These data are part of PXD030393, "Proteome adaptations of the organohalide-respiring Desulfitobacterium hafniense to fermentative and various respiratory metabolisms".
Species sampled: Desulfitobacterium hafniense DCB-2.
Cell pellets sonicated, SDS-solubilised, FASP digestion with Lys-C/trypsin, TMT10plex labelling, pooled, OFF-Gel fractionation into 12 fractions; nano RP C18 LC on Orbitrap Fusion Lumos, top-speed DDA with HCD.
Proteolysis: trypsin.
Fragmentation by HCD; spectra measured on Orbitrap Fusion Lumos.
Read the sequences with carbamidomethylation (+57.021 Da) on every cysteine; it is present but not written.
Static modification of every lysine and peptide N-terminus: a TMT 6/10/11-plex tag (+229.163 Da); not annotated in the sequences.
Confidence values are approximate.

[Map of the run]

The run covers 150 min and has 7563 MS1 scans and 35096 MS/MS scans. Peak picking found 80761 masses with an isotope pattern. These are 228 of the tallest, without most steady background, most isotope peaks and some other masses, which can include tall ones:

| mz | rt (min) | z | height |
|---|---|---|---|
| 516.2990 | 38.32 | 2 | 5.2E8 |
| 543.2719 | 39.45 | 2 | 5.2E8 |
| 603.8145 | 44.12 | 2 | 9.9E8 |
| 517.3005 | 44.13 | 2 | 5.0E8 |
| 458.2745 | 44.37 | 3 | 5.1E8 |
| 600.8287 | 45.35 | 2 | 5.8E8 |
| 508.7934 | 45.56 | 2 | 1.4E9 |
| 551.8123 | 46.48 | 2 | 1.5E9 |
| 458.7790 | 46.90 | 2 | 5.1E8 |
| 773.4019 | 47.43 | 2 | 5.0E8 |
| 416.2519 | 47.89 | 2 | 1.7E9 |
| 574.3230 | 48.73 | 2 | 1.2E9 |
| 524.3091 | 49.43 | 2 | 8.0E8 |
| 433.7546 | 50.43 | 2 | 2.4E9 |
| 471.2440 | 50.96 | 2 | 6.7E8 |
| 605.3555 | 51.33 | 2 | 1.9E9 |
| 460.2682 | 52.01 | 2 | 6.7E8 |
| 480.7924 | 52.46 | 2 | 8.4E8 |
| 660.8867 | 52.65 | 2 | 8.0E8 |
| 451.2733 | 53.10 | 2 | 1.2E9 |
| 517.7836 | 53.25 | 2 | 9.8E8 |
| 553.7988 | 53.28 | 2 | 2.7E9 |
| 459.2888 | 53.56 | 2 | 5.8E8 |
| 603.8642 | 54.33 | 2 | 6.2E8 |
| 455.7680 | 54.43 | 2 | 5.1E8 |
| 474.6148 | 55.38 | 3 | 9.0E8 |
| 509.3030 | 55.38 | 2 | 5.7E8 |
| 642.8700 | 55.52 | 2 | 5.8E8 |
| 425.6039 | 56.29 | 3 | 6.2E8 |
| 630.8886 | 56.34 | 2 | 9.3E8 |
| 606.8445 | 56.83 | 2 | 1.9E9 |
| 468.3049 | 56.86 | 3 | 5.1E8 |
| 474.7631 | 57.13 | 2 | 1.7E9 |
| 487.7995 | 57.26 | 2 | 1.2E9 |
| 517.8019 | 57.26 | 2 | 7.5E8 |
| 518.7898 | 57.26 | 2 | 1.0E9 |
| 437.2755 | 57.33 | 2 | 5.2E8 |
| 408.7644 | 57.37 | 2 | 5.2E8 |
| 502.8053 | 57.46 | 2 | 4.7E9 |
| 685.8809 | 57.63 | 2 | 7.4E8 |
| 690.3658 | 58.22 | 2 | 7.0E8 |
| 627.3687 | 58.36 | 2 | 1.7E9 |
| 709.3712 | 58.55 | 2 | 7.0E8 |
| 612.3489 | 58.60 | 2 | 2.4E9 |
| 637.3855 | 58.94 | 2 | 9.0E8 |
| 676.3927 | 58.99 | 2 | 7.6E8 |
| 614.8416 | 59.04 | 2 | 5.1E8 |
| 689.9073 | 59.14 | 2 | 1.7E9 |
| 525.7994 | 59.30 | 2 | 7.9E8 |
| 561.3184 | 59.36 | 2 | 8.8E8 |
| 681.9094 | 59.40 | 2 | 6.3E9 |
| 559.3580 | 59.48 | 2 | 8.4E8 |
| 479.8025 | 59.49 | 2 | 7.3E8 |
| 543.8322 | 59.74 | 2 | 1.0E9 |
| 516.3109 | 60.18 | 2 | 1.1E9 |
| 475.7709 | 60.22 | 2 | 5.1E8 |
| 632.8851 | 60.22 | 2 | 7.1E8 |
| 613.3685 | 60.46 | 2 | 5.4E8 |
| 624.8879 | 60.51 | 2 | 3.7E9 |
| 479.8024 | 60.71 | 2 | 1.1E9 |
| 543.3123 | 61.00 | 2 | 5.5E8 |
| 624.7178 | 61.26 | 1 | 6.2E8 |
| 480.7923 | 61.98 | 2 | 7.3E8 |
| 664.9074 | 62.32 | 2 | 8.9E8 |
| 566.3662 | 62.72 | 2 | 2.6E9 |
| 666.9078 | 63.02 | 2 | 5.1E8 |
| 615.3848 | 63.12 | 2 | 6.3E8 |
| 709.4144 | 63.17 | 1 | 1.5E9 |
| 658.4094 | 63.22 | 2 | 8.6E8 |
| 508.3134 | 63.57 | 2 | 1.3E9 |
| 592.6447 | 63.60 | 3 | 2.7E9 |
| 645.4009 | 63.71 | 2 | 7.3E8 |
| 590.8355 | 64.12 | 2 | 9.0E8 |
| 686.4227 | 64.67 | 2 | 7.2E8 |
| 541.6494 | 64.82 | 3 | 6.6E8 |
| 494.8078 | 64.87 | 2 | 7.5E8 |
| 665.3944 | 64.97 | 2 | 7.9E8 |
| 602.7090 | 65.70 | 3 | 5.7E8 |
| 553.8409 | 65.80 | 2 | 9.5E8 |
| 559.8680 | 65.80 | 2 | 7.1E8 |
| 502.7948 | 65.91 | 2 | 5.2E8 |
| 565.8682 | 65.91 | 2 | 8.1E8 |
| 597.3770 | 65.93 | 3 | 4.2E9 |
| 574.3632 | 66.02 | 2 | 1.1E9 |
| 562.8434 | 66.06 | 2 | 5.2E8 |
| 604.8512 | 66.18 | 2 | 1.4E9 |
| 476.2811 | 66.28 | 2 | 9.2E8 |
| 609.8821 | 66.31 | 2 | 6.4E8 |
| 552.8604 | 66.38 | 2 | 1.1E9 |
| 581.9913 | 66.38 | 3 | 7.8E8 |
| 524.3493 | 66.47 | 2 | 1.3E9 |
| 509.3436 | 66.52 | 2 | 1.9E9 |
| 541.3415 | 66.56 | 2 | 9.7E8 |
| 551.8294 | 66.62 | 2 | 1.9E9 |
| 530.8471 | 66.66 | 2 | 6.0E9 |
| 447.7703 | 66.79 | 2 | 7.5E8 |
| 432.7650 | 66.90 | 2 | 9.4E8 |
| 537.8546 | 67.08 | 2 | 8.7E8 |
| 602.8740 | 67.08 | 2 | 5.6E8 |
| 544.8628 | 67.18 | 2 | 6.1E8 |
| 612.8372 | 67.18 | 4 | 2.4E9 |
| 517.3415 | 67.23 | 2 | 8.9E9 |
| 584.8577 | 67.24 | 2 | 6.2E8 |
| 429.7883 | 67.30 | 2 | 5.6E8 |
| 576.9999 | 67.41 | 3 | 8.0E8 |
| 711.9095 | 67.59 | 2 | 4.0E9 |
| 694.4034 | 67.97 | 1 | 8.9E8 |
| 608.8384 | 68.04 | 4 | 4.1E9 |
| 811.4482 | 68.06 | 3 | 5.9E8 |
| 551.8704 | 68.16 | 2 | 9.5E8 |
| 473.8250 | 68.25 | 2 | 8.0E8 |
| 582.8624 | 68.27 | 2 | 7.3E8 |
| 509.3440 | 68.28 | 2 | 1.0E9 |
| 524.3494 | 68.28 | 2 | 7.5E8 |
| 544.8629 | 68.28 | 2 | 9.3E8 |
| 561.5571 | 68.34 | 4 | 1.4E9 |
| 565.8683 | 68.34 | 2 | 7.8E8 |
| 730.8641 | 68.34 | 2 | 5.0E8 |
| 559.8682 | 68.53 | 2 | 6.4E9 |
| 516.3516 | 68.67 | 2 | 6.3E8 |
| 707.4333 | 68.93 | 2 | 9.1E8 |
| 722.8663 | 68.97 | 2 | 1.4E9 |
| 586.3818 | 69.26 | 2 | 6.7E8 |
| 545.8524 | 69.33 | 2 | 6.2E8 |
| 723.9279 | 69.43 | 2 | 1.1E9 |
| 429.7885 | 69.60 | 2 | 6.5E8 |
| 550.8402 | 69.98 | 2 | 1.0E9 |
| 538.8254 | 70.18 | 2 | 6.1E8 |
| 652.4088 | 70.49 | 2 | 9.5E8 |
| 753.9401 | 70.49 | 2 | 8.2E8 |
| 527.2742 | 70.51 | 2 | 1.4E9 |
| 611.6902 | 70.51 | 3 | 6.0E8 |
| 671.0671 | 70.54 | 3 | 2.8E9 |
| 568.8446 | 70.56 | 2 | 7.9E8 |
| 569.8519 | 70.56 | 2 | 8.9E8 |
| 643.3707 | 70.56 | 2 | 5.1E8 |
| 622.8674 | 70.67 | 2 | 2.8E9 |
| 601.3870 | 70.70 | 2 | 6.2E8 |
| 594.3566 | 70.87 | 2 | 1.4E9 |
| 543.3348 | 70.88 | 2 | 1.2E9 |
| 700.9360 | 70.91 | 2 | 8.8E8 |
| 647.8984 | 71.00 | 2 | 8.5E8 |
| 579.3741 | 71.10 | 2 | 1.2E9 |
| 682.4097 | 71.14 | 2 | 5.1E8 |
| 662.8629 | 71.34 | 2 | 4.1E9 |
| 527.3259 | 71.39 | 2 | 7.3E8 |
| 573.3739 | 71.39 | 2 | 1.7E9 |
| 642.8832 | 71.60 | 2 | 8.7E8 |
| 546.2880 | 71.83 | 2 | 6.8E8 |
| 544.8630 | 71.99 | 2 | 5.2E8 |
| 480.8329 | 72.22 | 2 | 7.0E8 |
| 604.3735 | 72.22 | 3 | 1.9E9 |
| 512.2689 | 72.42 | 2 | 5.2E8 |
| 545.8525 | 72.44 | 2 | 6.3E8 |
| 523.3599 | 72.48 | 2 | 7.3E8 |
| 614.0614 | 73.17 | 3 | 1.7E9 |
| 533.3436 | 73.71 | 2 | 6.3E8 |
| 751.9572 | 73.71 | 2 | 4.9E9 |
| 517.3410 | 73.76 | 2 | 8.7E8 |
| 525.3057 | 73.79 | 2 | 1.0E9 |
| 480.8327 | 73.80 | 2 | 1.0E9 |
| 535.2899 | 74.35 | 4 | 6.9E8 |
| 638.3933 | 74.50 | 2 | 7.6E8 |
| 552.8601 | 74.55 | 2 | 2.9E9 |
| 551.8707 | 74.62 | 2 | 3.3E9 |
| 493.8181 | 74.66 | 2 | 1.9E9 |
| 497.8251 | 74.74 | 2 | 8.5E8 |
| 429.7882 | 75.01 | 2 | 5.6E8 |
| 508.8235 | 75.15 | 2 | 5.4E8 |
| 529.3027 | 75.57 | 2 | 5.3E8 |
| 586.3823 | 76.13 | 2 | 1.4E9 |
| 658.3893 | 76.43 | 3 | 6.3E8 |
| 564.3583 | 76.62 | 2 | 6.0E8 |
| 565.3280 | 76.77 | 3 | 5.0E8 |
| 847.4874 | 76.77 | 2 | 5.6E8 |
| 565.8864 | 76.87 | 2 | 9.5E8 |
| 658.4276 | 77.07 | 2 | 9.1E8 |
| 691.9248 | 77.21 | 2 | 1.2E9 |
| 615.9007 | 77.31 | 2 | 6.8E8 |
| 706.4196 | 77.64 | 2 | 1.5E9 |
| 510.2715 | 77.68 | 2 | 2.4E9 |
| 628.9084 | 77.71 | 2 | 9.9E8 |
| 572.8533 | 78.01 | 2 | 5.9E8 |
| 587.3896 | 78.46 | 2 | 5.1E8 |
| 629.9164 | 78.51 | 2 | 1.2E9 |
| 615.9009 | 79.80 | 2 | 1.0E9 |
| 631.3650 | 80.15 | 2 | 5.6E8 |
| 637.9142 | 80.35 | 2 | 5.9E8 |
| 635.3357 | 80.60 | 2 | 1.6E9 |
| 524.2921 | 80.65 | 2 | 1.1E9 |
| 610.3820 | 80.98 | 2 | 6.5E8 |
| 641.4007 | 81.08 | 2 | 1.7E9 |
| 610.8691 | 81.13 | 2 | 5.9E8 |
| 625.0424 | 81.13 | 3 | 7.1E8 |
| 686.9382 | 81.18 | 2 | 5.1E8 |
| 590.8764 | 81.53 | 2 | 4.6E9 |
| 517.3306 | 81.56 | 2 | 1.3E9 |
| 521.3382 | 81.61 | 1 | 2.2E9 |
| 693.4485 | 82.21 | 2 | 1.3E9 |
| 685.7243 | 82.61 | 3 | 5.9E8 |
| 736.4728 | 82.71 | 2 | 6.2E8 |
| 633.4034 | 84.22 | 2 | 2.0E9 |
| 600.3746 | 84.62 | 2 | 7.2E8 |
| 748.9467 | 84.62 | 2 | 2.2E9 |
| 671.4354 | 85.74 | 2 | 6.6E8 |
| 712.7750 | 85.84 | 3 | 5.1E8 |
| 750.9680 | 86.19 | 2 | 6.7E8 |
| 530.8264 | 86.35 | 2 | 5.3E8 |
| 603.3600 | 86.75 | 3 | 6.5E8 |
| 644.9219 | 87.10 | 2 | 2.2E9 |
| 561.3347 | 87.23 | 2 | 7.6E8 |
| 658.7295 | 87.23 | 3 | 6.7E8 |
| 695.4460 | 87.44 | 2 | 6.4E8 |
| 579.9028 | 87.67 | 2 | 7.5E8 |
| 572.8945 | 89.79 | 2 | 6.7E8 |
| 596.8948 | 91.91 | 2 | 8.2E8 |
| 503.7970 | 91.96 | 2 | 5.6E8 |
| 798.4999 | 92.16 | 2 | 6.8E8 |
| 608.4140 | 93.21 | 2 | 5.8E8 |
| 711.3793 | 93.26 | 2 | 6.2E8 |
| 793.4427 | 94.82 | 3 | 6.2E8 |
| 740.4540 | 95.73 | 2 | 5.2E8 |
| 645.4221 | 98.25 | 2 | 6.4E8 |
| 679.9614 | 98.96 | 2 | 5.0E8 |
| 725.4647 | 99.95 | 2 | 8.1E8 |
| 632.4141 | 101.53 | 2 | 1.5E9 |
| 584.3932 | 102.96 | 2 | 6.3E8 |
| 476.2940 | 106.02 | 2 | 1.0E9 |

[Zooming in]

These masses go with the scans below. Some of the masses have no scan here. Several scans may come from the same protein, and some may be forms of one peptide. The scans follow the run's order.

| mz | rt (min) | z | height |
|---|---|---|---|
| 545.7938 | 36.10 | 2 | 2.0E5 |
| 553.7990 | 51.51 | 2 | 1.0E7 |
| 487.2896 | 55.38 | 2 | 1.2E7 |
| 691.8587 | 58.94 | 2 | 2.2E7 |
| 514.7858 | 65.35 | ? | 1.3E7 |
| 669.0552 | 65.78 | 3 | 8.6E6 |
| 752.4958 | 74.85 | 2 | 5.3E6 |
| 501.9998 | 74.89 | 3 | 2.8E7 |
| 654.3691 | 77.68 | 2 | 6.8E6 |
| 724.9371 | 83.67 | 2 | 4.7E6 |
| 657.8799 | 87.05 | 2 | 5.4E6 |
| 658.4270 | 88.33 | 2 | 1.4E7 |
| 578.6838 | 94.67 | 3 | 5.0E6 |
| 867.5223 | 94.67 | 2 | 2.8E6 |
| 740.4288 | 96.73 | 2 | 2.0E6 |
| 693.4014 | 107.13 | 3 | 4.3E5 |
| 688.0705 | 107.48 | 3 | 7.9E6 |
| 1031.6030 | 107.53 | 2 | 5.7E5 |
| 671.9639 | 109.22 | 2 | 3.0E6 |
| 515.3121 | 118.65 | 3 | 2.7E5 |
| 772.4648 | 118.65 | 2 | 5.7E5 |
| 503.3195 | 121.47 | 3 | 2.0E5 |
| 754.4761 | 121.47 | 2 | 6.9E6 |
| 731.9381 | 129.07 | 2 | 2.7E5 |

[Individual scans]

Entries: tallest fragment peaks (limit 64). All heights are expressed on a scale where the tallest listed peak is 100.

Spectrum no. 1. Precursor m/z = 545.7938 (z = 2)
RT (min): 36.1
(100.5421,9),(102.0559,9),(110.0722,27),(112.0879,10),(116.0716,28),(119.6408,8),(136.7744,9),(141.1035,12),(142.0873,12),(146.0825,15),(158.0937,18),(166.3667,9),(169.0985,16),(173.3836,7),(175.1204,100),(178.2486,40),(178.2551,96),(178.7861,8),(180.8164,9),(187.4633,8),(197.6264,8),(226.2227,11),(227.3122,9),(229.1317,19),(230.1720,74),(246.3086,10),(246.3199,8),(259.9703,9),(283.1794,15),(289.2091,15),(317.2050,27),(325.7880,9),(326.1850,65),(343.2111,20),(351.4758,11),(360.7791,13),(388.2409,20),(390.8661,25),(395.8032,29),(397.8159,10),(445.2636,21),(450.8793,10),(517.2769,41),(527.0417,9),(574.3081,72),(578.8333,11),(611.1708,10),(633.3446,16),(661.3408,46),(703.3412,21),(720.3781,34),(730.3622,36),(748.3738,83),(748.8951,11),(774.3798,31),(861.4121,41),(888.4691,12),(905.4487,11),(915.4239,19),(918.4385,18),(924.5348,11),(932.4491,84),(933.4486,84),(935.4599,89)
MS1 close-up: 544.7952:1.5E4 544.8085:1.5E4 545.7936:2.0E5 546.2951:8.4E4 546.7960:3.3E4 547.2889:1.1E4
Best match: SAGESSPAR
ID confidence: 0.99
Source protein: VWA containing CoxE family protein (Dhaf_2760, B8FWH3)
Peaks accounted for: 175.12 -> y1+, 343.21 -> y3+, 517.28 -> y5+, 703.34 -> y7+, 774.38 -> y8+, 317.21 -> b1+, 388.24 -> b2+, 445.26 -> b3+, 574.31 -> b4+, 661.34 -> b5+, 748.37 -> b6+, 158.09 -> y1-NH3+, 229.13 -> y2-NH3+, 326.19 -> y3-NH3+, 730.36 -> b6-H2O+, 289.21 -> a1+, 633.34 -> a5+, 720.38 -> a6+, 102.06 -> immonium E, 112.09 -> immonium R-NH3, 230.17 -> whole tag

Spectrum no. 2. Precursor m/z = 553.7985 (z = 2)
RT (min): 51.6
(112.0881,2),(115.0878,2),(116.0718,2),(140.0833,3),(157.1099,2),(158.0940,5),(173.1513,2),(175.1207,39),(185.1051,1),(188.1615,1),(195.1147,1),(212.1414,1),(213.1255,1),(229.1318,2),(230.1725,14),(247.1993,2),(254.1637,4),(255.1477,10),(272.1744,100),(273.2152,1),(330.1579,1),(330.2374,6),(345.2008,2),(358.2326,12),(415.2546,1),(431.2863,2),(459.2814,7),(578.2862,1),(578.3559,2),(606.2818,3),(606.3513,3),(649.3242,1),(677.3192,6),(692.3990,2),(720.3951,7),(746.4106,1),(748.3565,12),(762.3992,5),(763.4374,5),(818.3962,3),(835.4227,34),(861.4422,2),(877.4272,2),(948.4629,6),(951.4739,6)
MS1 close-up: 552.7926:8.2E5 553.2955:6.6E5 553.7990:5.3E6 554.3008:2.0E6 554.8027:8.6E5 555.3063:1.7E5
Best match: QTFNDPR
ID confidence: 0.99
Source protein: Uncharacterized protein (Dhaf_0589, B8FV09)
Peaks accounted for: 175.12 -> y1+, 272.17 -> y2+, 358.23 -> b1+, 459.28 -> b2+, 606.35 -> b3+, 720.40 -> b4+, 835.42 -> b5+, 157.11 -> y1-H2O+, 158.09 -> y1-NH3+, 254.16 -> y2-H2O+, 255.15 -> y2-NH3+, 818.40 -> b5-NH3+, 330.24 -> a1+, 431.29 -> a2+, 578.36 -> a3+, 692.40 -> a4+, 112.09 -> immonium R-NH3, 230.17 -> whole tag

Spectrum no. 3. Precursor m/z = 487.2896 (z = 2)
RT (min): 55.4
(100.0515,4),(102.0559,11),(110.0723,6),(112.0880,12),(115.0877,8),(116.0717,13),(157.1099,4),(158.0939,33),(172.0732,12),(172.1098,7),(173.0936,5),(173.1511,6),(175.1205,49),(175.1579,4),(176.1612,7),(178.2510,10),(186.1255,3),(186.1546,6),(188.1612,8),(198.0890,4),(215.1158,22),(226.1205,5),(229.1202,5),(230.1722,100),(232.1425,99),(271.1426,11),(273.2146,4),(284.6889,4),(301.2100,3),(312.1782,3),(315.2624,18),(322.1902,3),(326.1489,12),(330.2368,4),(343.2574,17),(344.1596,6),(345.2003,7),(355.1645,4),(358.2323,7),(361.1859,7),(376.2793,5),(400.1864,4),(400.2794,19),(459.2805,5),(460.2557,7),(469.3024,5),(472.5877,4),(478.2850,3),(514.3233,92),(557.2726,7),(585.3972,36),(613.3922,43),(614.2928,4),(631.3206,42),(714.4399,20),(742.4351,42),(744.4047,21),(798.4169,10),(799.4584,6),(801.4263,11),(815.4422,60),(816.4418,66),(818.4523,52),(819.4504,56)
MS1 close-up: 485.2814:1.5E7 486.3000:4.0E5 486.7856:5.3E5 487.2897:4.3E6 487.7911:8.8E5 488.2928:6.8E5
Best match: LGNVEGR
ID confidence: 0.55
Runners-up: GLNVEGR, probability 0.20
Two adjacent residues could be the other way round.
Fragments explained for the leading candidate: 175.12 -> y1+, 232.14 -> y2+, 361.19 -> y3+, 460.26 -> y4+, 631.32 -> y6+, 343.26 -> b1+, 400.28 -> b2+, 514.32 -> b3+, 613.39 -> b4+, 742.44 -> b5+, 799.46 -> b6+, 157.11 -> y1-H2O+, 158.09 -> y1-NH3+, 215.12 -> y2-NH3+, 344.16 -> y3-NH3+, 557.27 -> y5-NH3+, 614.29 -> y6-NH3+, 315.26 -> a1+, 585.40 -> a4+, 714.44 -> a5+, 478.29 -> p-H2O++, 172.07 -> int(GN), 229.12 -> int(VE), 271.14 -> int(GNV), 400.19 -> int(GNVE), 102.06 -> immonium E, 112.09 -> immonium R-NH3, 230.17 -> whole tag

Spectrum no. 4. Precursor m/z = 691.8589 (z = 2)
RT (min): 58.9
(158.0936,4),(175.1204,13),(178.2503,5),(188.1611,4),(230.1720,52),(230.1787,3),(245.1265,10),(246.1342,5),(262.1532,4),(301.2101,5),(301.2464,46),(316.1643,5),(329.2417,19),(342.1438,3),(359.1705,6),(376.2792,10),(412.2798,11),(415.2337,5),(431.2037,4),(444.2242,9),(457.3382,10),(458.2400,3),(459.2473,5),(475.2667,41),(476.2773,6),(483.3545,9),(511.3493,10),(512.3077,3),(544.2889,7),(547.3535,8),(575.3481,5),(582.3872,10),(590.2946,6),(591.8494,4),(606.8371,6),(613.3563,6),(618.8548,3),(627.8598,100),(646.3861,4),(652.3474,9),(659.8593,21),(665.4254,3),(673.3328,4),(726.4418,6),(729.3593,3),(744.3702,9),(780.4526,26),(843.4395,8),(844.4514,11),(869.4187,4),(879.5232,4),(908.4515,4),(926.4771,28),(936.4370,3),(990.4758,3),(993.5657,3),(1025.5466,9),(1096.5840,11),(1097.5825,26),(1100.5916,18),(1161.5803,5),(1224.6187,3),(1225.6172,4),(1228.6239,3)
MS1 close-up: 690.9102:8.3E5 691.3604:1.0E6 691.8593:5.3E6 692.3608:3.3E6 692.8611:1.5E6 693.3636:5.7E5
Best match: VM[+15.9949]VAM[+15.9949]DVNSR
ID confidence: 0.99
Source protein: Orotidine 5'-phosphate decarboxylase (pyrF, B8FT07)
Peaks accounted for: 175.12 -> y1+, 262.15 -> y2+, 475.27 -> y4+, 590.29 -> y5+, 329.24 -> b1+, 476.28 -> b2+, 575.35 -> b3+, 646.39 -> b4+, 908.45 -> b6+, 158.09 -> y1-NH3+, 245.13 -> y2-NH3+, 359.17 -> y3-NH3+, 458.24 -> y4-NH3+, 673.33 -> y6-CH4SO+, 744.37 -> y7-CH4SO+, 843.44 -> y8-CH4SO+, 990.48 -> y9-CH4SO+, 412.28 -> b2-CH4SO+, 511.35 -> b3-CH4SO+, 582.39 -> b4-CH4SO+, 844.45 -> b6-CH4SO+, 301.25 -> a1+, 547.35 -> a3+, 659.86 -> p-CH4SO++, 230.17 -> whole tag

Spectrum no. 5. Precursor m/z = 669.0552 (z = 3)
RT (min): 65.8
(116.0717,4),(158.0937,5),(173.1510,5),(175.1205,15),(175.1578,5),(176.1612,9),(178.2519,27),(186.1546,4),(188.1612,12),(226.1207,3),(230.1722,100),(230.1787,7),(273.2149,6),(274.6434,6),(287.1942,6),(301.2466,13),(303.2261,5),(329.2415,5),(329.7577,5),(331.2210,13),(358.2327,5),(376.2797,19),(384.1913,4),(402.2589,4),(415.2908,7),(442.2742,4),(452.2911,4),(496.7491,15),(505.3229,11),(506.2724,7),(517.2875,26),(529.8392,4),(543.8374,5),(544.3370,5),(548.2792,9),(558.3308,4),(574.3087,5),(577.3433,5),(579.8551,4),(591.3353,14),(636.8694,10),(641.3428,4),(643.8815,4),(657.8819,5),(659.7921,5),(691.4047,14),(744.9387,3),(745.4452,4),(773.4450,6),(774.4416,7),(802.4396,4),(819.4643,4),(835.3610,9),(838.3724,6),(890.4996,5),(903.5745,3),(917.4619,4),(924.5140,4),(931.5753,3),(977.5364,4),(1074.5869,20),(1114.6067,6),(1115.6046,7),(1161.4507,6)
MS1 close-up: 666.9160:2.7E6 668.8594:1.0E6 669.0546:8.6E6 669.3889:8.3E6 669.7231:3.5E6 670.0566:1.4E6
Best match: TADGKPSAQWEK
ID confidence: 0.99
Source protein: Methionine aminopeptidase (map, B8FQ36)
Peaks accounted for: 376.28 -> y1+, 505.32 -> y2+, 691.40 -> y3+, 819.46 -> y4+, 890.50 -> y5+, 977.54 -> y6+, 1074.59 -> y7+, 744.94 -> y9++, 331.22 -> b1+, 402.26 -> b2+, 517.29 -> b3+, 574.31 -> b4+, 931.58 -> b5+, 558.33 -> b7++, 657.88 -> b9++, 303.23 -> a1+, 903.57 -> a5+, 384.19 -> int(PSAQ), 230.17 -> whole tag, 745.45 -> y9++ iso1

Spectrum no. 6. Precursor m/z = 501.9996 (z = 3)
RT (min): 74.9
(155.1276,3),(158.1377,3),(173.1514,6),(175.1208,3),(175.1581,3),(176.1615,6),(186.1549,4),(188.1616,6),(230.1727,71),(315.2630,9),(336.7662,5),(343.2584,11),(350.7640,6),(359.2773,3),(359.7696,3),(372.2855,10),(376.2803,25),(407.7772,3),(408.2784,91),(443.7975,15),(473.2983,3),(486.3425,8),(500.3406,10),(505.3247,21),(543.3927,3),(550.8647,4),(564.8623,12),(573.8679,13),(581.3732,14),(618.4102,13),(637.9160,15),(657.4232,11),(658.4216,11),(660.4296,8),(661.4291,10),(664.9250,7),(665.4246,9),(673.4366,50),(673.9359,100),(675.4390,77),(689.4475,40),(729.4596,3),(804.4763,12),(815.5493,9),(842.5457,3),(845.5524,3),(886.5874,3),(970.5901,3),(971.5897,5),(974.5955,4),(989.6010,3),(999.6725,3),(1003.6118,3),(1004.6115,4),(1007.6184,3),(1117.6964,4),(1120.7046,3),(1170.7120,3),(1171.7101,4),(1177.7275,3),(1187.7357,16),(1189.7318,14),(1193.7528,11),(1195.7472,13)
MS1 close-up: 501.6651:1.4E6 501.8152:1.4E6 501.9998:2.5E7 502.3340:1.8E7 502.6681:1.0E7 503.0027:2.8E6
Best match: LKDALEK
ID confidence: 0.85
Runners-up: IKDALEK, probability 0.10
I/L variants: identical fragment masses.
Source protein: Elongation factor 4 (lepA, B8FUP2)
Fragments explained for the leading candidate: 376.28 -> y1+, 505.32 -> y2+, 618.41 -> y3+, 689.45 -> y4+, 804.48 -> y5+, 581.37 -> y6++, 343.26 -> b1+, 350.76 -> b2++, 815.55 -> b3+, 408.28 -> b3++, 886.59 -> b4+, 443.80 -> b4++, 999.67 -> b5+, 500.34 -> b5++, 564.86 -> b6++, 315.26 -> a1+, 657.42 -> int(KDAL), 230.17 -> whole tag

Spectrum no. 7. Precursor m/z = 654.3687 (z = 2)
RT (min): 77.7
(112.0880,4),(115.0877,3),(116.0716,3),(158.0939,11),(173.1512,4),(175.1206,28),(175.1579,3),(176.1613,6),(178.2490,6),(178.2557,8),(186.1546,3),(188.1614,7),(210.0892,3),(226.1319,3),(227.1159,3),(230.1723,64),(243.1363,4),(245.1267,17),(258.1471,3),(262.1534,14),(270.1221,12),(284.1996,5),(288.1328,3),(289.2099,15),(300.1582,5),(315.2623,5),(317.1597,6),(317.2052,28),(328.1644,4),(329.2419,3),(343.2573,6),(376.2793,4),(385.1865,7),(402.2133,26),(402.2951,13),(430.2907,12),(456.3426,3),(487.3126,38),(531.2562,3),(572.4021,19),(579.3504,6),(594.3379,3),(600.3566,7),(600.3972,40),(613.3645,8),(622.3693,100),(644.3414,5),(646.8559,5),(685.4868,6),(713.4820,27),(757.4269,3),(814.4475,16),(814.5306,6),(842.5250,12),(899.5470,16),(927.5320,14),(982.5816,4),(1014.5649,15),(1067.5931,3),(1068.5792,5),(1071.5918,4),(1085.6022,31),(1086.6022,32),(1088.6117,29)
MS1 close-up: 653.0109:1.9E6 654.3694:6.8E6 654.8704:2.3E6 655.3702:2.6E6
Best match: SIGILEGM[+15.9949]SR
ID confidence: 0.99
Source protein: Filamentation induced by cAMP protein Fic (Dhaf_4488, B8FWJ1)
Peaks accounted for: 175.12 -> y1+, 262.15 -> y2+, 317.21 -> b1+, 430.29 -> b2+, 487.31 -> b3+, 600.40 -> b4+, 713.48 -> b5+, 842.53 -> b6+, 899.55 -> b7+, 158.09 -> y1-NH3+, 245.13 -> y2-NH3+, 531.26 -> y5-CH4SO+, 644.34 -> y6-CH4SO+, 757.43 -> y7-CH4SO+, 402.21 -> y7-H2O++, 814.45 -> y8-CH4SO+, 927.53 -> y9-CH4SO+, 982.58 -> b8-CH4SO+, 289.21 -> a1+, 402.30 -> a2+, 572.40 -> a4+, 685.49 -> a5+, 814.53 -> a6+, 622.37 -> p-CH4SO++, 284.20 -> int(IGI), 300.16 -> int(LEG), 112.09 -> immonium R-NH3, 230.17 -> whole tag

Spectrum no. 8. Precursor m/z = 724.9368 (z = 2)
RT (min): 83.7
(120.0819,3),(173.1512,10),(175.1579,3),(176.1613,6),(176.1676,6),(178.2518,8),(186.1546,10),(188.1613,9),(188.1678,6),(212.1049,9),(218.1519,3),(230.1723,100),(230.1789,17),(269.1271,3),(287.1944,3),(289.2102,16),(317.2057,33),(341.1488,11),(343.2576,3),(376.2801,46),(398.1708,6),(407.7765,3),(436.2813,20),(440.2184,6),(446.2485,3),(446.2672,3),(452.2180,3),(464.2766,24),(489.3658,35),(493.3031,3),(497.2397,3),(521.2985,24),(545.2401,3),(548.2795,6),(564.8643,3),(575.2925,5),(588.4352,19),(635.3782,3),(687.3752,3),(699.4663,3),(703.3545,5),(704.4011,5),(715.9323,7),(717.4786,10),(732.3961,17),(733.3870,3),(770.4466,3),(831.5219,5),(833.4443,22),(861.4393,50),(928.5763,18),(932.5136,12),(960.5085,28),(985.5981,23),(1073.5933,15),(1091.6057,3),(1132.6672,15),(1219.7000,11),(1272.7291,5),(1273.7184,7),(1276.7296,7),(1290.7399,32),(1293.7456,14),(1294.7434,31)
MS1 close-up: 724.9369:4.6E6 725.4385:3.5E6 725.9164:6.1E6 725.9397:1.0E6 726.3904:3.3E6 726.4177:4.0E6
Best match: SFGPNEVLK
ID confidence: 0.99
Source protein: ABC transporter related (Dhaf_2298, B8FT95)
Peaks accounted for: 376.28 -> y1+, 489.37 -> y2+, 588.44 -> y3+, 717.48 -> y4+, 831.52 -> y5+, 928.58 -> y6+, 985.60 -> y7+, 493.30 -> y7++, 1132.67 -> y8+, 317.21 -> b1+, 464.28 -> b2+, 521.30 -> b3+, 732.40 -> b5+, 861.44 -> b6+, 960.51 -> b7+, 1073.59 -> b8+, 699.47 -> y4-H2O+, 446.27 -> b2-H2O+, 289.21 -> a1+, 436.28 -> a2+, 704.40 -> a5+, 833.44 -> a6+, 932.51 -> a7+, 715.93 -> p-H2O++, 212.10 -> int(PN), 269.13 -> int(GPN), 341.15 -> int(PNE), 398.17 -> int(GPNE), 440.22 -> int(PNEV), 120.08 -> immonium F, 230.17 -> whole tag

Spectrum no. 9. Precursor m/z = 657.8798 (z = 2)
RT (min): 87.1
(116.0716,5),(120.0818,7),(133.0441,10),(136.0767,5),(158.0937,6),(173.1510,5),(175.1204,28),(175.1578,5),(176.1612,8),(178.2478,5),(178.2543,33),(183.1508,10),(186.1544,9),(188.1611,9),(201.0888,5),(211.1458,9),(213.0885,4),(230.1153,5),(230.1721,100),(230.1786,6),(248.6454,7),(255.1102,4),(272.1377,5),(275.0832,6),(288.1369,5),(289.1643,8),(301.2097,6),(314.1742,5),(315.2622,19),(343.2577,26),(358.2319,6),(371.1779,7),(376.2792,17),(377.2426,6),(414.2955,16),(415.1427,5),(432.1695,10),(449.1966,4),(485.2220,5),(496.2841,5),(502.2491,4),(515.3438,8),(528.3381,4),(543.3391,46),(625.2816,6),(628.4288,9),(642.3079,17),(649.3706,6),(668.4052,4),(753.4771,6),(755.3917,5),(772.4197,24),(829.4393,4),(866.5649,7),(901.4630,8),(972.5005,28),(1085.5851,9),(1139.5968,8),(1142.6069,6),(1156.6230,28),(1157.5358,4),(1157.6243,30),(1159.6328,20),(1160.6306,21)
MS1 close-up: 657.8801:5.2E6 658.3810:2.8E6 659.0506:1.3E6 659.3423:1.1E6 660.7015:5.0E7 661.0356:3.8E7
Best match: LAELPLCNR
ID confidence: 0.99
Source protein: Filamentation induced by cAMP protein Fic (Dhaf_4488, B8FWJ1)
Peaks accounted for: 175.12 -> y1+, 289.16 -> y2+, 449.20 -> y3+, 772.42 -> y6+, 901.46 -> y7+, 972.50 -> y8+, 343.26 -> b1+, 414.30 -> b2+, 543.34 -> b3+, 753.48 -> b5+, 866.56 -> b6+, 158.09 -> y1-NH3+, 272.14 -> y2-NH3+, 432.17 -> y3-NH3+, 642.31 -> y5-NH3+, 755.39 -> y6-NH3+, 315.26 -> a1+, 515.34 -> a3+, 649.37 -> p-NH3++, 314.17 -> int(AEL), 371.18 -> int(PLC), 485.22 -> int(PLCN), 133.04 -> immonium C(cam), 230.17 -> whole tag

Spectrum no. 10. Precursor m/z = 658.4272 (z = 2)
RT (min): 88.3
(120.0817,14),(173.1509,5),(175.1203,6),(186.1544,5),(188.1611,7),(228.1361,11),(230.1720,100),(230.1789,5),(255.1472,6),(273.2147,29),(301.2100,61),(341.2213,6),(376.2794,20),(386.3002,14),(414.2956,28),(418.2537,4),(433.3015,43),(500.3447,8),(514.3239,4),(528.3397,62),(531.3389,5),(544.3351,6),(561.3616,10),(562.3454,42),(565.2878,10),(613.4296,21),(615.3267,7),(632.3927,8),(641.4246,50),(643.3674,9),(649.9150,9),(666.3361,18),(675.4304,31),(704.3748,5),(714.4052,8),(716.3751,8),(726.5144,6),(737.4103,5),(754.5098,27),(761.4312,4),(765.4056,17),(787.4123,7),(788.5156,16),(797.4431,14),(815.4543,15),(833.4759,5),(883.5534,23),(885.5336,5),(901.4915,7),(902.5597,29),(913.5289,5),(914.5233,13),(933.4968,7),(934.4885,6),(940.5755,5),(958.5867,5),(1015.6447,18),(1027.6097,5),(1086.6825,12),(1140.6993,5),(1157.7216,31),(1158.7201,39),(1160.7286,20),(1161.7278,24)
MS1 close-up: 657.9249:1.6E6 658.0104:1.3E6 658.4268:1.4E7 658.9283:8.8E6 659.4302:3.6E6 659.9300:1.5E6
Best match: AINLIEGK
ID confidence: 0.99
Source protein: DUF4367 domain-containing protein (Dhaf_3810, B8FRR6)
Peaks accounted for: 376.28 -> y1+, 433.30 -> y2+, 562.35 -> y3+, 675.43 -> y4+, 788.52 -> y5+, 902.56 -> y6+, 1015.64 -> y7+, 301.21 -> b1+, 414.30 -> b2+, 528.34 -> b3+, 641.42 -> b4+, 754.51 -> b5+, 883.55 -> b6+, 940.58 -> b7+, 544.34 -> y3-H2O+, 885.53 -> y6-NH3+, 273.21 -> a1+, 386.30 -> a2+, 500.34 -> a3+, 613.43 -> a4+, 726.51 -> a5+, 649.92 -> p-NH3++, 228.14 -> int(IN), 341.22 -> int(INL), 230.17 -> whole tag
Looks chimeric with: VGQEATVIINSAGQK, charge 3, m/z 658.39; its peaks: 514.32 -> b3+, 561.36 -> y3+, 643.37 -> b4+, 714.41 -> b5+, 815.45 -> b6+, 833.48 -> y6+, 914.52 -> b7+, 1027.61 -> b8+, 1140.70 -> b9+, 1158.72 -> y9+

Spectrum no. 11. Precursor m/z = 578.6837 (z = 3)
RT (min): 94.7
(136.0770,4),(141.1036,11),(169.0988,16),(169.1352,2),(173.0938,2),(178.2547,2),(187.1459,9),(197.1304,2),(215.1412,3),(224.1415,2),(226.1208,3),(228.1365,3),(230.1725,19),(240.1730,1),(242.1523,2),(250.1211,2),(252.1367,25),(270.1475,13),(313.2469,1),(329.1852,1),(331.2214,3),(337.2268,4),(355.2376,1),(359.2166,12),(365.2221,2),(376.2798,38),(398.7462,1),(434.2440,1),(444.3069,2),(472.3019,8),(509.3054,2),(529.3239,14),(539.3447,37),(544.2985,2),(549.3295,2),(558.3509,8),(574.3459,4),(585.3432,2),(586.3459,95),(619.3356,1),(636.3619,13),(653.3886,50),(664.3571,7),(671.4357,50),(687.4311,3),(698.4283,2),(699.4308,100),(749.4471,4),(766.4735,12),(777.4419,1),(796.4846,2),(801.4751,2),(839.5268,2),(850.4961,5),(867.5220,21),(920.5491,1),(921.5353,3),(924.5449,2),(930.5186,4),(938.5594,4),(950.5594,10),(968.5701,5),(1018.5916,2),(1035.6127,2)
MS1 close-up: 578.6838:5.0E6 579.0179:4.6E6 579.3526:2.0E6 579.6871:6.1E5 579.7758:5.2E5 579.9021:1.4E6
Best match: ELGGIPATLNYK
ID confidence: 0.99
Source protein: Methionine aminopeptidase (map, B8FQ36)
Peaks accounted for: 376.28 -> y1+, 539.34 -> y2+, 653.39 -> y3+, 766.47 -> y4+, 938.56 -> y6+, 1035.61 -> y7+, 359.22 -> b1+, 472.30 -> b2+, 529.32 -> b3+, 586.35 -> b4+, 699.43 -> b5+, 796.48 -> b6+, 867.52 -> b7+, 968.57 -> b8+, 636.36 -> y3-NH3+, 749.45 -> y4-NH3+, 850.50 -> y5-NH3+, 920.55 -> y6-H2O+, 921.54 -> y6-NH3+, 1018.59 -> y7-NH3+, 509.31 -> y7-H2O++, 950.56 -> b8-H2O+, 331.22 -> a1+, 444.31 -> a2+, 558.35 -> a4+, 671.44 -> a5+, 839.53 -> a7+, 141.10 -> int(PA-CO), 169.10 -> int(PA), 173.09 -> int(AT), 187.15 -> int(TL-CO), 197.13 -> int(TL-H2O), 215.14 -> int(TL), 228.14 -> int(LN), 252.14 -> int(PAT-H2O), 270.15 -> int(PAT), 329.19 -> int(TLN), 136.08 -> immonium Y, 230.17 -> whole tag

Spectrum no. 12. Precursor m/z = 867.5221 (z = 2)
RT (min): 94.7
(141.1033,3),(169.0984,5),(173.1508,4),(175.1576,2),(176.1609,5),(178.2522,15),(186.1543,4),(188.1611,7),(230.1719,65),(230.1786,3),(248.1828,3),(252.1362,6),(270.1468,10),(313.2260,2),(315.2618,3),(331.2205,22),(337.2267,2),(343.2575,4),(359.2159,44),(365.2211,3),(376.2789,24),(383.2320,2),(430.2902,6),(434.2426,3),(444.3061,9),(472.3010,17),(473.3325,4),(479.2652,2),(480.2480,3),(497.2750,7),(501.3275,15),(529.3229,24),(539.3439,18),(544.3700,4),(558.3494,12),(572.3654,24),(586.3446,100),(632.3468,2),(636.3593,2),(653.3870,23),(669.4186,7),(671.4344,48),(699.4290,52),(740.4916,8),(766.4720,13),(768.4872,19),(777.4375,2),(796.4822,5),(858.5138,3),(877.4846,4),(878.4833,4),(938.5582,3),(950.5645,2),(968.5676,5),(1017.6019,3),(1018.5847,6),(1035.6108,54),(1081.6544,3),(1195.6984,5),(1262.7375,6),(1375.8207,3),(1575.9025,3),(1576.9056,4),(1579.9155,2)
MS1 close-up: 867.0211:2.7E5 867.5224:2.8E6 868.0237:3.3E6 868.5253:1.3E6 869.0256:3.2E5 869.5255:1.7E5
The same neutral mass as scan 11, at another charge and at about the same time. Recurring here: scan 11's b6+, b8+, y1+, y2+, y3+, y4+, y6+ and y7+.
Best match: ELGGIPATLNYK
ID confidence: 0.99
Source protein: Methionine aminopeptidase (map, B8FQ36)
Peaks accounted for: 376.28 -> y1+, 539.34 -> y2+, 653.39 -> y3+, 766.47 -> y4+, 938.56 -> y6+, 1035.61 -> y7+, 1262.74 -> y10+, 1375.82 -> y11+, 359.22 -> b1+, 472.30 -> b2+, 529.32 -> b3+, 586.34 -> b4+, 699.43 -> b5+, 796.48 -> b6+, 968.57 -> b8+, 1081.65 -> b9+, 1195.70 -> b10+, 636.36 -> y3-NH3+, 1017.60 -> y7-H2O+, 1018.58 -> y7-NH3+, 950.56 -> b8-H2O+, 331.22 -> a1+, 444.31 -> a2+, 501.33 -> a3+, 558.35 -> a4+, 671.43 -> a5+, 768.49 -> a6+, 858.51 -> p-H2O++, 141.10 -> int(PA-CO), 169.10 -> int(PA), 252.14 -> int(PAT-H2O), 270.15 -> int(PAT), 383.23 -> int(IPAT), 497.28 -> int(PATLN), 230.17 -> whole tag

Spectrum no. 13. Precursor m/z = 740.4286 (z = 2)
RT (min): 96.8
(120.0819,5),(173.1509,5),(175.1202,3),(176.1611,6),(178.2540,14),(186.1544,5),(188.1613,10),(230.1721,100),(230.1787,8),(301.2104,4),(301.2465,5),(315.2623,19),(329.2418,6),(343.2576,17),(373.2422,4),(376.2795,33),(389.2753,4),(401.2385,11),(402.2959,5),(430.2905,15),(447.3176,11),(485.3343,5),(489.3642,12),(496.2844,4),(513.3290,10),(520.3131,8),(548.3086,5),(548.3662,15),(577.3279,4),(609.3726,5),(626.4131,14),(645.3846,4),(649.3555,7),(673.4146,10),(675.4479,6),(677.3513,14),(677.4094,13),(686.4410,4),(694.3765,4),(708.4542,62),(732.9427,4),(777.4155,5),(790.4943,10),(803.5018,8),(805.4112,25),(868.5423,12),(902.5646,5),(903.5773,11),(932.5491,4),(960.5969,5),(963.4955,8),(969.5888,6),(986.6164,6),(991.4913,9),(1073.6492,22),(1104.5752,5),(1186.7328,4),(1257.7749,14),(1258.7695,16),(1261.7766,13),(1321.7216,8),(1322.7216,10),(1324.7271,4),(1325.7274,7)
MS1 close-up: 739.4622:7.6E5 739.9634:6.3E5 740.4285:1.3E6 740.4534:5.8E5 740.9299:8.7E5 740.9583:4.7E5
Best match: GNFEQWLK
ID confidence: 0.99
Source protein: Filamentation induced by cAMP protein Fic (Dhaf_4488, B8FWJ1)
Peaks accounted for: 376.28 -> y1+, 489.36 -> y2+, 675.45 -> y3+, 803.50 -> y4+, 932.55 -> y5+, 401.24 -> b2+, 548.31 -> b3+, 677.35 -> b4+, 805.41 -> b5+, 991.49 -> b6+, 1104.58 -> b7+, 373.24 -> a2+, 520.31 -> a3+, 649.36 -> a4+, 777.42 -> a5+, 963.50 -> a6+, 120.08 -> immonium F, 230.17 -> whole tag

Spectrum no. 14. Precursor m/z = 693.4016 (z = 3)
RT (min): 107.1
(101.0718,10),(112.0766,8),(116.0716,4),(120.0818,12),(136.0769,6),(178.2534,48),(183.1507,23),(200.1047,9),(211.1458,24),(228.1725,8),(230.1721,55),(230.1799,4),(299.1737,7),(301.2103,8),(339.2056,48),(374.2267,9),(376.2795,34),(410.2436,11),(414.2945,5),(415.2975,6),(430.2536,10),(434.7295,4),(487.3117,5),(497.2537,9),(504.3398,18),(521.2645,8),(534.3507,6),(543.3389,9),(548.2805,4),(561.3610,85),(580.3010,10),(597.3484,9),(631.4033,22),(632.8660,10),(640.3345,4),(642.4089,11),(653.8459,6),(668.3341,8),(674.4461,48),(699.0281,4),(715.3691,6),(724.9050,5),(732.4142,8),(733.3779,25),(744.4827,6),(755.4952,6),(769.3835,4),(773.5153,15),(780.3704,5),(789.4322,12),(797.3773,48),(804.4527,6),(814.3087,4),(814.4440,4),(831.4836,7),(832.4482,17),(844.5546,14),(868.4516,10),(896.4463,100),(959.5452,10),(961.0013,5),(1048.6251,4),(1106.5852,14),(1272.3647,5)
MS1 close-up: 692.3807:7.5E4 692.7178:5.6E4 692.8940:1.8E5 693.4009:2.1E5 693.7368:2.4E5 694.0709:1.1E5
Best match: QM[+31.9898]FEVPIQAVIGQK
ID confidence: 0.90
Source protein: Elongation factor 4 (lepA, B8FUP2)
Peaks accounted for: 376.28 -> y1+, 504.34 -> y2+, 561.36 -> y3+, 674.45 -> y4+, 773.52 -> y5+, 844.55 -> y6+, 521.26 -> b2+, 668.33 -> b3+, 797.38 -> b4+, 896.45 -> b5+, 1106.59 -> b7+, 487.31 -> y2-NH3+, 640.33 -> a3+, 769.38 -> a4+, 868.45 -> a5+, 183.15 -> int(PI-CO), 200.10 -> int(QA), 211.15 -> int(PI), 299.17 -> int(QAV), 339.21 -> int(PIQ), 410.24 -> int(PIQA), 101.07 -> immonium Q, 120.08 -> immonium F, 230.17 -> whole tag

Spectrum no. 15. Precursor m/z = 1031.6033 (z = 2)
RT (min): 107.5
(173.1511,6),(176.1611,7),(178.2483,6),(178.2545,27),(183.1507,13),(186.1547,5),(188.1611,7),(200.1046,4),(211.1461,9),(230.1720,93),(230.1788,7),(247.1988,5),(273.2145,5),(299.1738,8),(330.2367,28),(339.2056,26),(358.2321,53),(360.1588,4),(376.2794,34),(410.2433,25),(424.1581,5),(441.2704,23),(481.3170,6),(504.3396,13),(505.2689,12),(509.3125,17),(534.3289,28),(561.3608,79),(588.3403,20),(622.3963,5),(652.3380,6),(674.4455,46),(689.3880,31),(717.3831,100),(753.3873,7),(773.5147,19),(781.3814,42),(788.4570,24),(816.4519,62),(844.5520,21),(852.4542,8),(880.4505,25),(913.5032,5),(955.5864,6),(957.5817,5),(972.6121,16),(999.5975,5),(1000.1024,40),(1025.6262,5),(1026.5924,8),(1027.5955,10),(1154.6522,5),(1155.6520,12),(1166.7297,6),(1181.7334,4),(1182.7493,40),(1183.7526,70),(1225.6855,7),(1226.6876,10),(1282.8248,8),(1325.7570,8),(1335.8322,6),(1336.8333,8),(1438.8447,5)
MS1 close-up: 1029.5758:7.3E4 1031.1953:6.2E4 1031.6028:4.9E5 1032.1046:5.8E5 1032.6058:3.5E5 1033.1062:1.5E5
Compared with scan 14, the neutral mass is about 15.99 Da lighter. Recurring here: scan 14's y1+, y2+, y3+, y4+, y5+ and y6+. Moved by the same mass: that scan's b2+ to 505.27, b3+ to 652.34, b4+ to 781.38, b5+ to 880.45.
Best match: QM[+15.9949]FEVPIQAVIGQK
ID confidence: 0.99
Source protein: Elongation factor 4 (lepA, B8FUP2)
Peaks accounted for: 376.28 -> y1+, 504.34 -> y2+, 561.36 -> y3+, 674.45 -> y4+, 773.51 -> y5+, 844.55 -> y6+, 972.61 -> y7+, 1182.75 -> y9+, 358.23 -> b1+, 505.27 -> b2+, 652.34 -> b3+, 781.38 -> b4+, 880.45 -> b5+, 955.59 -> y7-NH3+, 441.27 -> b2-CH4SO+, 588.34 -> b3-CH4SO+, 717.38 -> b4-CH4SO+, 816.45 -> b5-CH4SO+, 913.50 -> b6-CH4SO+, 1026.59 -> b7-CH4SO+, 1154.65 -> b8-CH4SO+, 1225.69 -> b9-CH4SO+, 330.24 -> a1+, 753.39 -> a4+, 852.45 -> a5+, 999.60 -> p-CH4SO++, 299.17 -> int(QAV), 339.21 -> int(PIQ), 410.24 -> int(PIQA), 424.16 -> int(M[+15.9949]FE), 509.31 -> int(PIQAV), 622.40 -> int(PIQAVI), 230.17 -> whole tag, 1027.60 -> b7-CH4SO+ iso1, 1226.69 -> b9-CH4SO+ iso1

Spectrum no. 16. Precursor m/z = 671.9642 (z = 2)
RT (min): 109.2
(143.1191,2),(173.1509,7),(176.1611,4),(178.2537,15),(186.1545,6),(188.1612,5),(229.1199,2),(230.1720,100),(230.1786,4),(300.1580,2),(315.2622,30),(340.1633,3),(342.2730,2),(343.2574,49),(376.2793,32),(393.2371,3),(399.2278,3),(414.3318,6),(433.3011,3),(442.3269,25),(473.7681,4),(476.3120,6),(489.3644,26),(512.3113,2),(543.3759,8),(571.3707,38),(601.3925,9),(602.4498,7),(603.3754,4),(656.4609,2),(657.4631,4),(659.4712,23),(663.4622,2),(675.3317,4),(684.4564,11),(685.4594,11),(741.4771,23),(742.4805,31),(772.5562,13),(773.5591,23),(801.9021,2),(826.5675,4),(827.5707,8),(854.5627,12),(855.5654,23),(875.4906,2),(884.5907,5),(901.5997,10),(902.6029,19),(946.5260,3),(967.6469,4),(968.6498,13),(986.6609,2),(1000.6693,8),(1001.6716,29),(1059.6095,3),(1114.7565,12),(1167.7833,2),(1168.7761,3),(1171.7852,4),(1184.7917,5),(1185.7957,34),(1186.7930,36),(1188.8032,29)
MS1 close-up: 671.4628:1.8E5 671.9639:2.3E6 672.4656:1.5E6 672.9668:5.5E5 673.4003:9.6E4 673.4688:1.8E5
Best match: LVELGILK
ID confidence: 0.99
Source protein: Filamentation induced by cAMP protein Fic (Dhaf_4488, B8FWJ1)
Peaks accounted for: 376.28 -> y1+, 489.36 -> y2+, 602.45 -> y3+, 659.47 -> y4+, 772.56 -> y5+, 901.60 -> y6+, 1000.67 -> y7+, 343.26 -> b1+, 442.33 -> b2+, 571.37 -> b3+, 684.46 -> b4+, 741.48 -> b5+, 854.56 -> b6+, 967.65 -> b7+, 315.26 -> a1+, 414.33 -> a2+, 543.38 -> a3+, 656.46 -> a4+, 826.57 -> a6+, 300.16 -> int(ELG), 399.23 -> int(VELG), 230.17 -> whole tag

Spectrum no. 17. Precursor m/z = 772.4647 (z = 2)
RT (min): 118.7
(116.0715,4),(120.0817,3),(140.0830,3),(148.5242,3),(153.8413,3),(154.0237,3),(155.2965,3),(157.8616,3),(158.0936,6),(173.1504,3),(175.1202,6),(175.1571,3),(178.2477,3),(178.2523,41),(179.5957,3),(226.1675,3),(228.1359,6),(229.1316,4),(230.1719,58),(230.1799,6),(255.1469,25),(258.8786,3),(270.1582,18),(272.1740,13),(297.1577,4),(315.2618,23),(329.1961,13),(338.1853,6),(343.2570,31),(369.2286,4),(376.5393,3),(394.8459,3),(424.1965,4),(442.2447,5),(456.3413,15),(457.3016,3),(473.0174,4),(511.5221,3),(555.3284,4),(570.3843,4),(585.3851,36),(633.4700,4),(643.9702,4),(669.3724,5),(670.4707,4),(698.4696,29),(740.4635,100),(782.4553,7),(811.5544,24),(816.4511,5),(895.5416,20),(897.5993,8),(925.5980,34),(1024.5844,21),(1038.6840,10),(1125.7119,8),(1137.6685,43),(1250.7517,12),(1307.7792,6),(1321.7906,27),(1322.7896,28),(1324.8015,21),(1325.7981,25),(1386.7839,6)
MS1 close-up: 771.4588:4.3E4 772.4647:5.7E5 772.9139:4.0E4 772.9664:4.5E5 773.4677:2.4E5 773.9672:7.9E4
Best match: ILELLNISM[+15.9949]PR
ID confidence: 0.99
Source protein: Putative transcriptional regulator, PucR family (Dhaf_0789, B8FWW7)
Peaks accounted for: 175.12 -> y1+, 272.17 -> y2+, 343.26 -> b1+, 456.34 -> b2+, 585.39 -> b3+, 698.47 -> b4+, 811.55 -> b5+, 925.60 -> b6+, 1038.68 -> b7+, 1125.71 -> b8+, 158.09 -> y1-NH3+, 255.15 -> y2-NH3+, 442.24 -> y4-CH4SO+, 555.33 -> y5-CH4SO+, 669.37 -> y6-CH4SO+, 782.46 -> y7-CH4SO+, 895.54 -> y8-CH4SO+, 1024.58 -> y9-CH4SO+, 1137.67 -> y10-CH4SO+, 315.26 -> a1+, 670.47 -> a4+, 897.60 -> a6+, 740.46 -> p-CH4SO++, 230.17 -> whole tag

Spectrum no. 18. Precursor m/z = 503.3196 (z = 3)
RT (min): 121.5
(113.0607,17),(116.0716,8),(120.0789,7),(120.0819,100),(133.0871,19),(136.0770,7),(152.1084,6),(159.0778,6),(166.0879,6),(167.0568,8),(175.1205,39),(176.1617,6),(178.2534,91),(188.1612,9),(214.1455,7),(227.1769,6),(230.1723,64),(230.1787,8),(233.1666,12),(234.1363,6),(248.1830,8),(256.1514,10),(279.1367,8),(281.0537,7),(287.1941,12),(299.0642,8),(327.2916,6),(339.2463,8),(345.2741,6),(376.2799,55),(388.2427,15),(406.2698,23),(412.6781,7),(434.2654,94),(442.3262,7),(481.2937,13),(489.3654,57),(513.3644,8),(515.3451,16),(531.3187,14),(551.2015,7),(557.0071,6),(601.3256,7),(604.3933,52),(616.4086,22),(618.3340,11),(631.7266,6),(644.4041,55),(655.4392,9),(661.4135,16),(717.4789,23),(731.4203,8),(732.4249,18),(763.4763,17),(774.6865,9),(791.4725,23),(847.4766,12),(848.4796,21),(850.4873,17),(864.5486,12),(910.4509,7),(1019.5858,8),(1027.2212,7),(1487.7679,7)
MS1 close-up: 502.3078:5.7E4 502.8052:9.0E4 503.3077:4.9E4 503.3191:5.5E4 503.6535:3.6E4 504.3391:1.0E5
Best match: GFPIFLDLK
ID confidence: 0.99
Source protein: Orotidine 5'-phosphate decarboxylase (pyrF, B8FT07)
Peaks accounted for: 376.28 -> y1+, 489.37 -> y2+, 604.39 -> y3+, 717.48 -> y4+, 864.55 -> y5+, 287.19 -> b1+, 434.27 -> b2+, 531.32 -> b3+, 644.40 -> b4+, 791.47 -> b5+, 1019.59 -> b7+, 406.27 -> a2+, 616.41 -> a4+, 763.48 -> a5+, 120.08 -> immonium F, 230.17 -> whole tag

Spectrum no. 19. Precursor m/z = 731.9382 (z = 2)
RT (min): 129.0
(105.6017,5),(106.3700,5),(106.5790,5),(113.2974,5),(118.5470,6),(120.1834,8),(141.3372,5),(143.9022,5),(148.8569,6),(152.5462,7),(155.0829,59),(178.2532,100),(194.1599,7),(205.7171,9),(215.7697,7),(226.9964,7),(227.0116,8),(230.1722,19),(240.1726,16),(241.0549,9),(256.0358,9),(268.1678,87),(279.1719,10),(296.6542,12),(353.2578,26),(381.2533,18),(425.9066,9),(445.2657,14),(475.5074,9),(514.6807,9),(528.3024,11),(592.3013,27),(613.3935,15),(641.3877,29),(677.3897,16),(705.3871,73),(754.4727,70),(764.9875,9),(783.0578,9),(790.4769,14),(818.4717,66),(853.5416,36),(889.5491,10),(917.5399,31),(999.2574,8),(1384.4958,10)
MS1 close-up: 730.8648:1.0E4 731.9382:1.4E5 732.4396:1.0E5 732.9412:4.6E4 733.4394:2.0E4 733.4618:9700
Best match: GTGM[+15.9949]LLVPGLIF
ID confidence: 0.99
Source protein: Methionine aminopeptidase (map, B8FQ36)
Peaks accounted for: 279.17 -> y2+, 445.27 -> b3+, 592.30 -> b4+, 705.39 -> b5+, 818.47 -> b6+, 917.54 -> b7+, 528.30 -> b4-CH4SO+, 641.39 -> b5-CH4SO+, 754.47 -> b6-CH4SO+, 853.54 -> b7-CH4SO+, 677.39 -> a5+, 790.48 -> a6+, 889.55 -> a7+, 268.17 -> int(PGL), 381.25 -> int(PGLI), 230.17 -> whole tag

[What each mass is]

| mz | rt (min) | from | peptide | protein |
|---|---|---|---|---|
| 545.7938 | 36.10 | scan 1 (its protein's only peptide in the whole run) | SAGESSPAR | VWA containing CoxE family protein (B8FWH3) (rests on one peptide) |
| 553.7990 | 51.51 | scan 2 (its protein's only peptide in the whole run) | QTFNDPR | Uncharacterized protein (B8FV09) (rests on one peptide) |
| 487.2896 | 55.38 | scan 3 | LGNVEGR (uncertain) | - |
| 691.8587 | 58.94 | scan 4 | VM[+15.9949]VAM[+15.9949]DVNSR | pyrF |
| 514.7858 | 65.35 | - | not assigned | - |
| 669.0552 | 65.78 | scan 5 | TADGKPSAQWEK | map |
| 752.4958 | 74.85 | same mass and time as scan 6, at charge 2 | LKDALEK | lepA |
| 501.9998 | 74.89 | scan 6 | LKDALEK | lepA |
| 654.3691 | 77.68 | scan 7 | SIGILEGM[+15.9949]SR | Filamentation induced by cAMP protein Fic (B8FWJ1) |
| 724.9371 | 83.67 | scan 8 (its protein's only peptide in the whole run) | SFGPNEVLK | ABC transporter related (B8FT95) (rests on one peptide) |
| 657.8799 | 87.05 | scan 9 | LAELPLCNR | Filamentation induced by cAMP protein Fic (B8FWJ1) |
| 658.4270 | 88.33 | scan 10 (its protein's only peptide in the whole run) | AINLIEGK | DUF4367 domain-containing protein (B8FRR6) (rests on one peptide) |
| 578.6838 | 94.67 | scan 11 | ELGGIPATLNYK | map |
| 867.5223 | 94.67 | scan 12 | ELGGIPATLNYK | map |
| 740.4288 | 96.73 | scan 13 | GNFEQWLK | Filamentation induced by cAMP protein Fic (B8FWJ1) |
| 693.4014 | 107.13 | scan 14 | QM[+31.9898]FEVPIQAVIGQK | lepA |
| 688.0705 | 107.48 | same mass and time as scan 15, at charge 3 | QM[+15.9949]FEVPIQAVIGQK | lepA |
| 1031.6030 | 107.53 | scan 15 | QM[+15.9949]FEVPIQAVIGQK | lepA |
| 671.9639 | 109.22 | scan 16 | LVELGILK | Filamentation induced by cAMP protein Fic (B8FWJ1) |
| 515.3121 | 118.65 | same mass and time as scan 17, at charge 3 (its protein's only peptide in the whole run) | ILELLNISM[+15.9949]PR | Putative transcriptional regulator, PucR family (B8FWW7) (rests on one peptide) |
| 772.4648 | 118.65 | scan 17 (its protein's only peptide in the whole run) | ILELLNISM[+15.9949]PR | Putative transcriptional regulator, PucR family (B8FWW7) (rests on one peptide) |
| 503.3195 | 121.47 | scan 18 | GFPIFLDLK | pyrF |
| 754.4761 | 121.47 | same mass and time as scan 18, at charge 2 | GFPIFLDLK | pyrF |
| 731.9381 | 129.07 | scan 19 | GTGM[+15.9949]LLVPGLIF | map |

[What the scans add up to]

- Scans 4 and 18: 2 peptides of Orotidine 5'-phosphate decarboxylase (pyrF, B8FT07). These scans cover residues 14-23 and 62-70 of its 242 residues.
- Scans 5, 11, 12 and 19: 3 peptides of Methionine aminopeptidase (map, B8FQ36). These scans cover residues 92-103, 230-241 and 266-277 of its 291 residues.
- Scans 6, 14 and 15: 2 peptides of Elongation factor 4 (lepA, B8FUP2). These scans cover residues 314-320 and 527-540 of its 601 residues.
- Scans 7, 9, 13 and 16: 4 peptides of Filamentation induced by cAMP protein Fic (Dhaf_4488, B8FWJ1). These scans cover residues 48-57, 120-128, 265-272 and 349-356 of its 380 residues.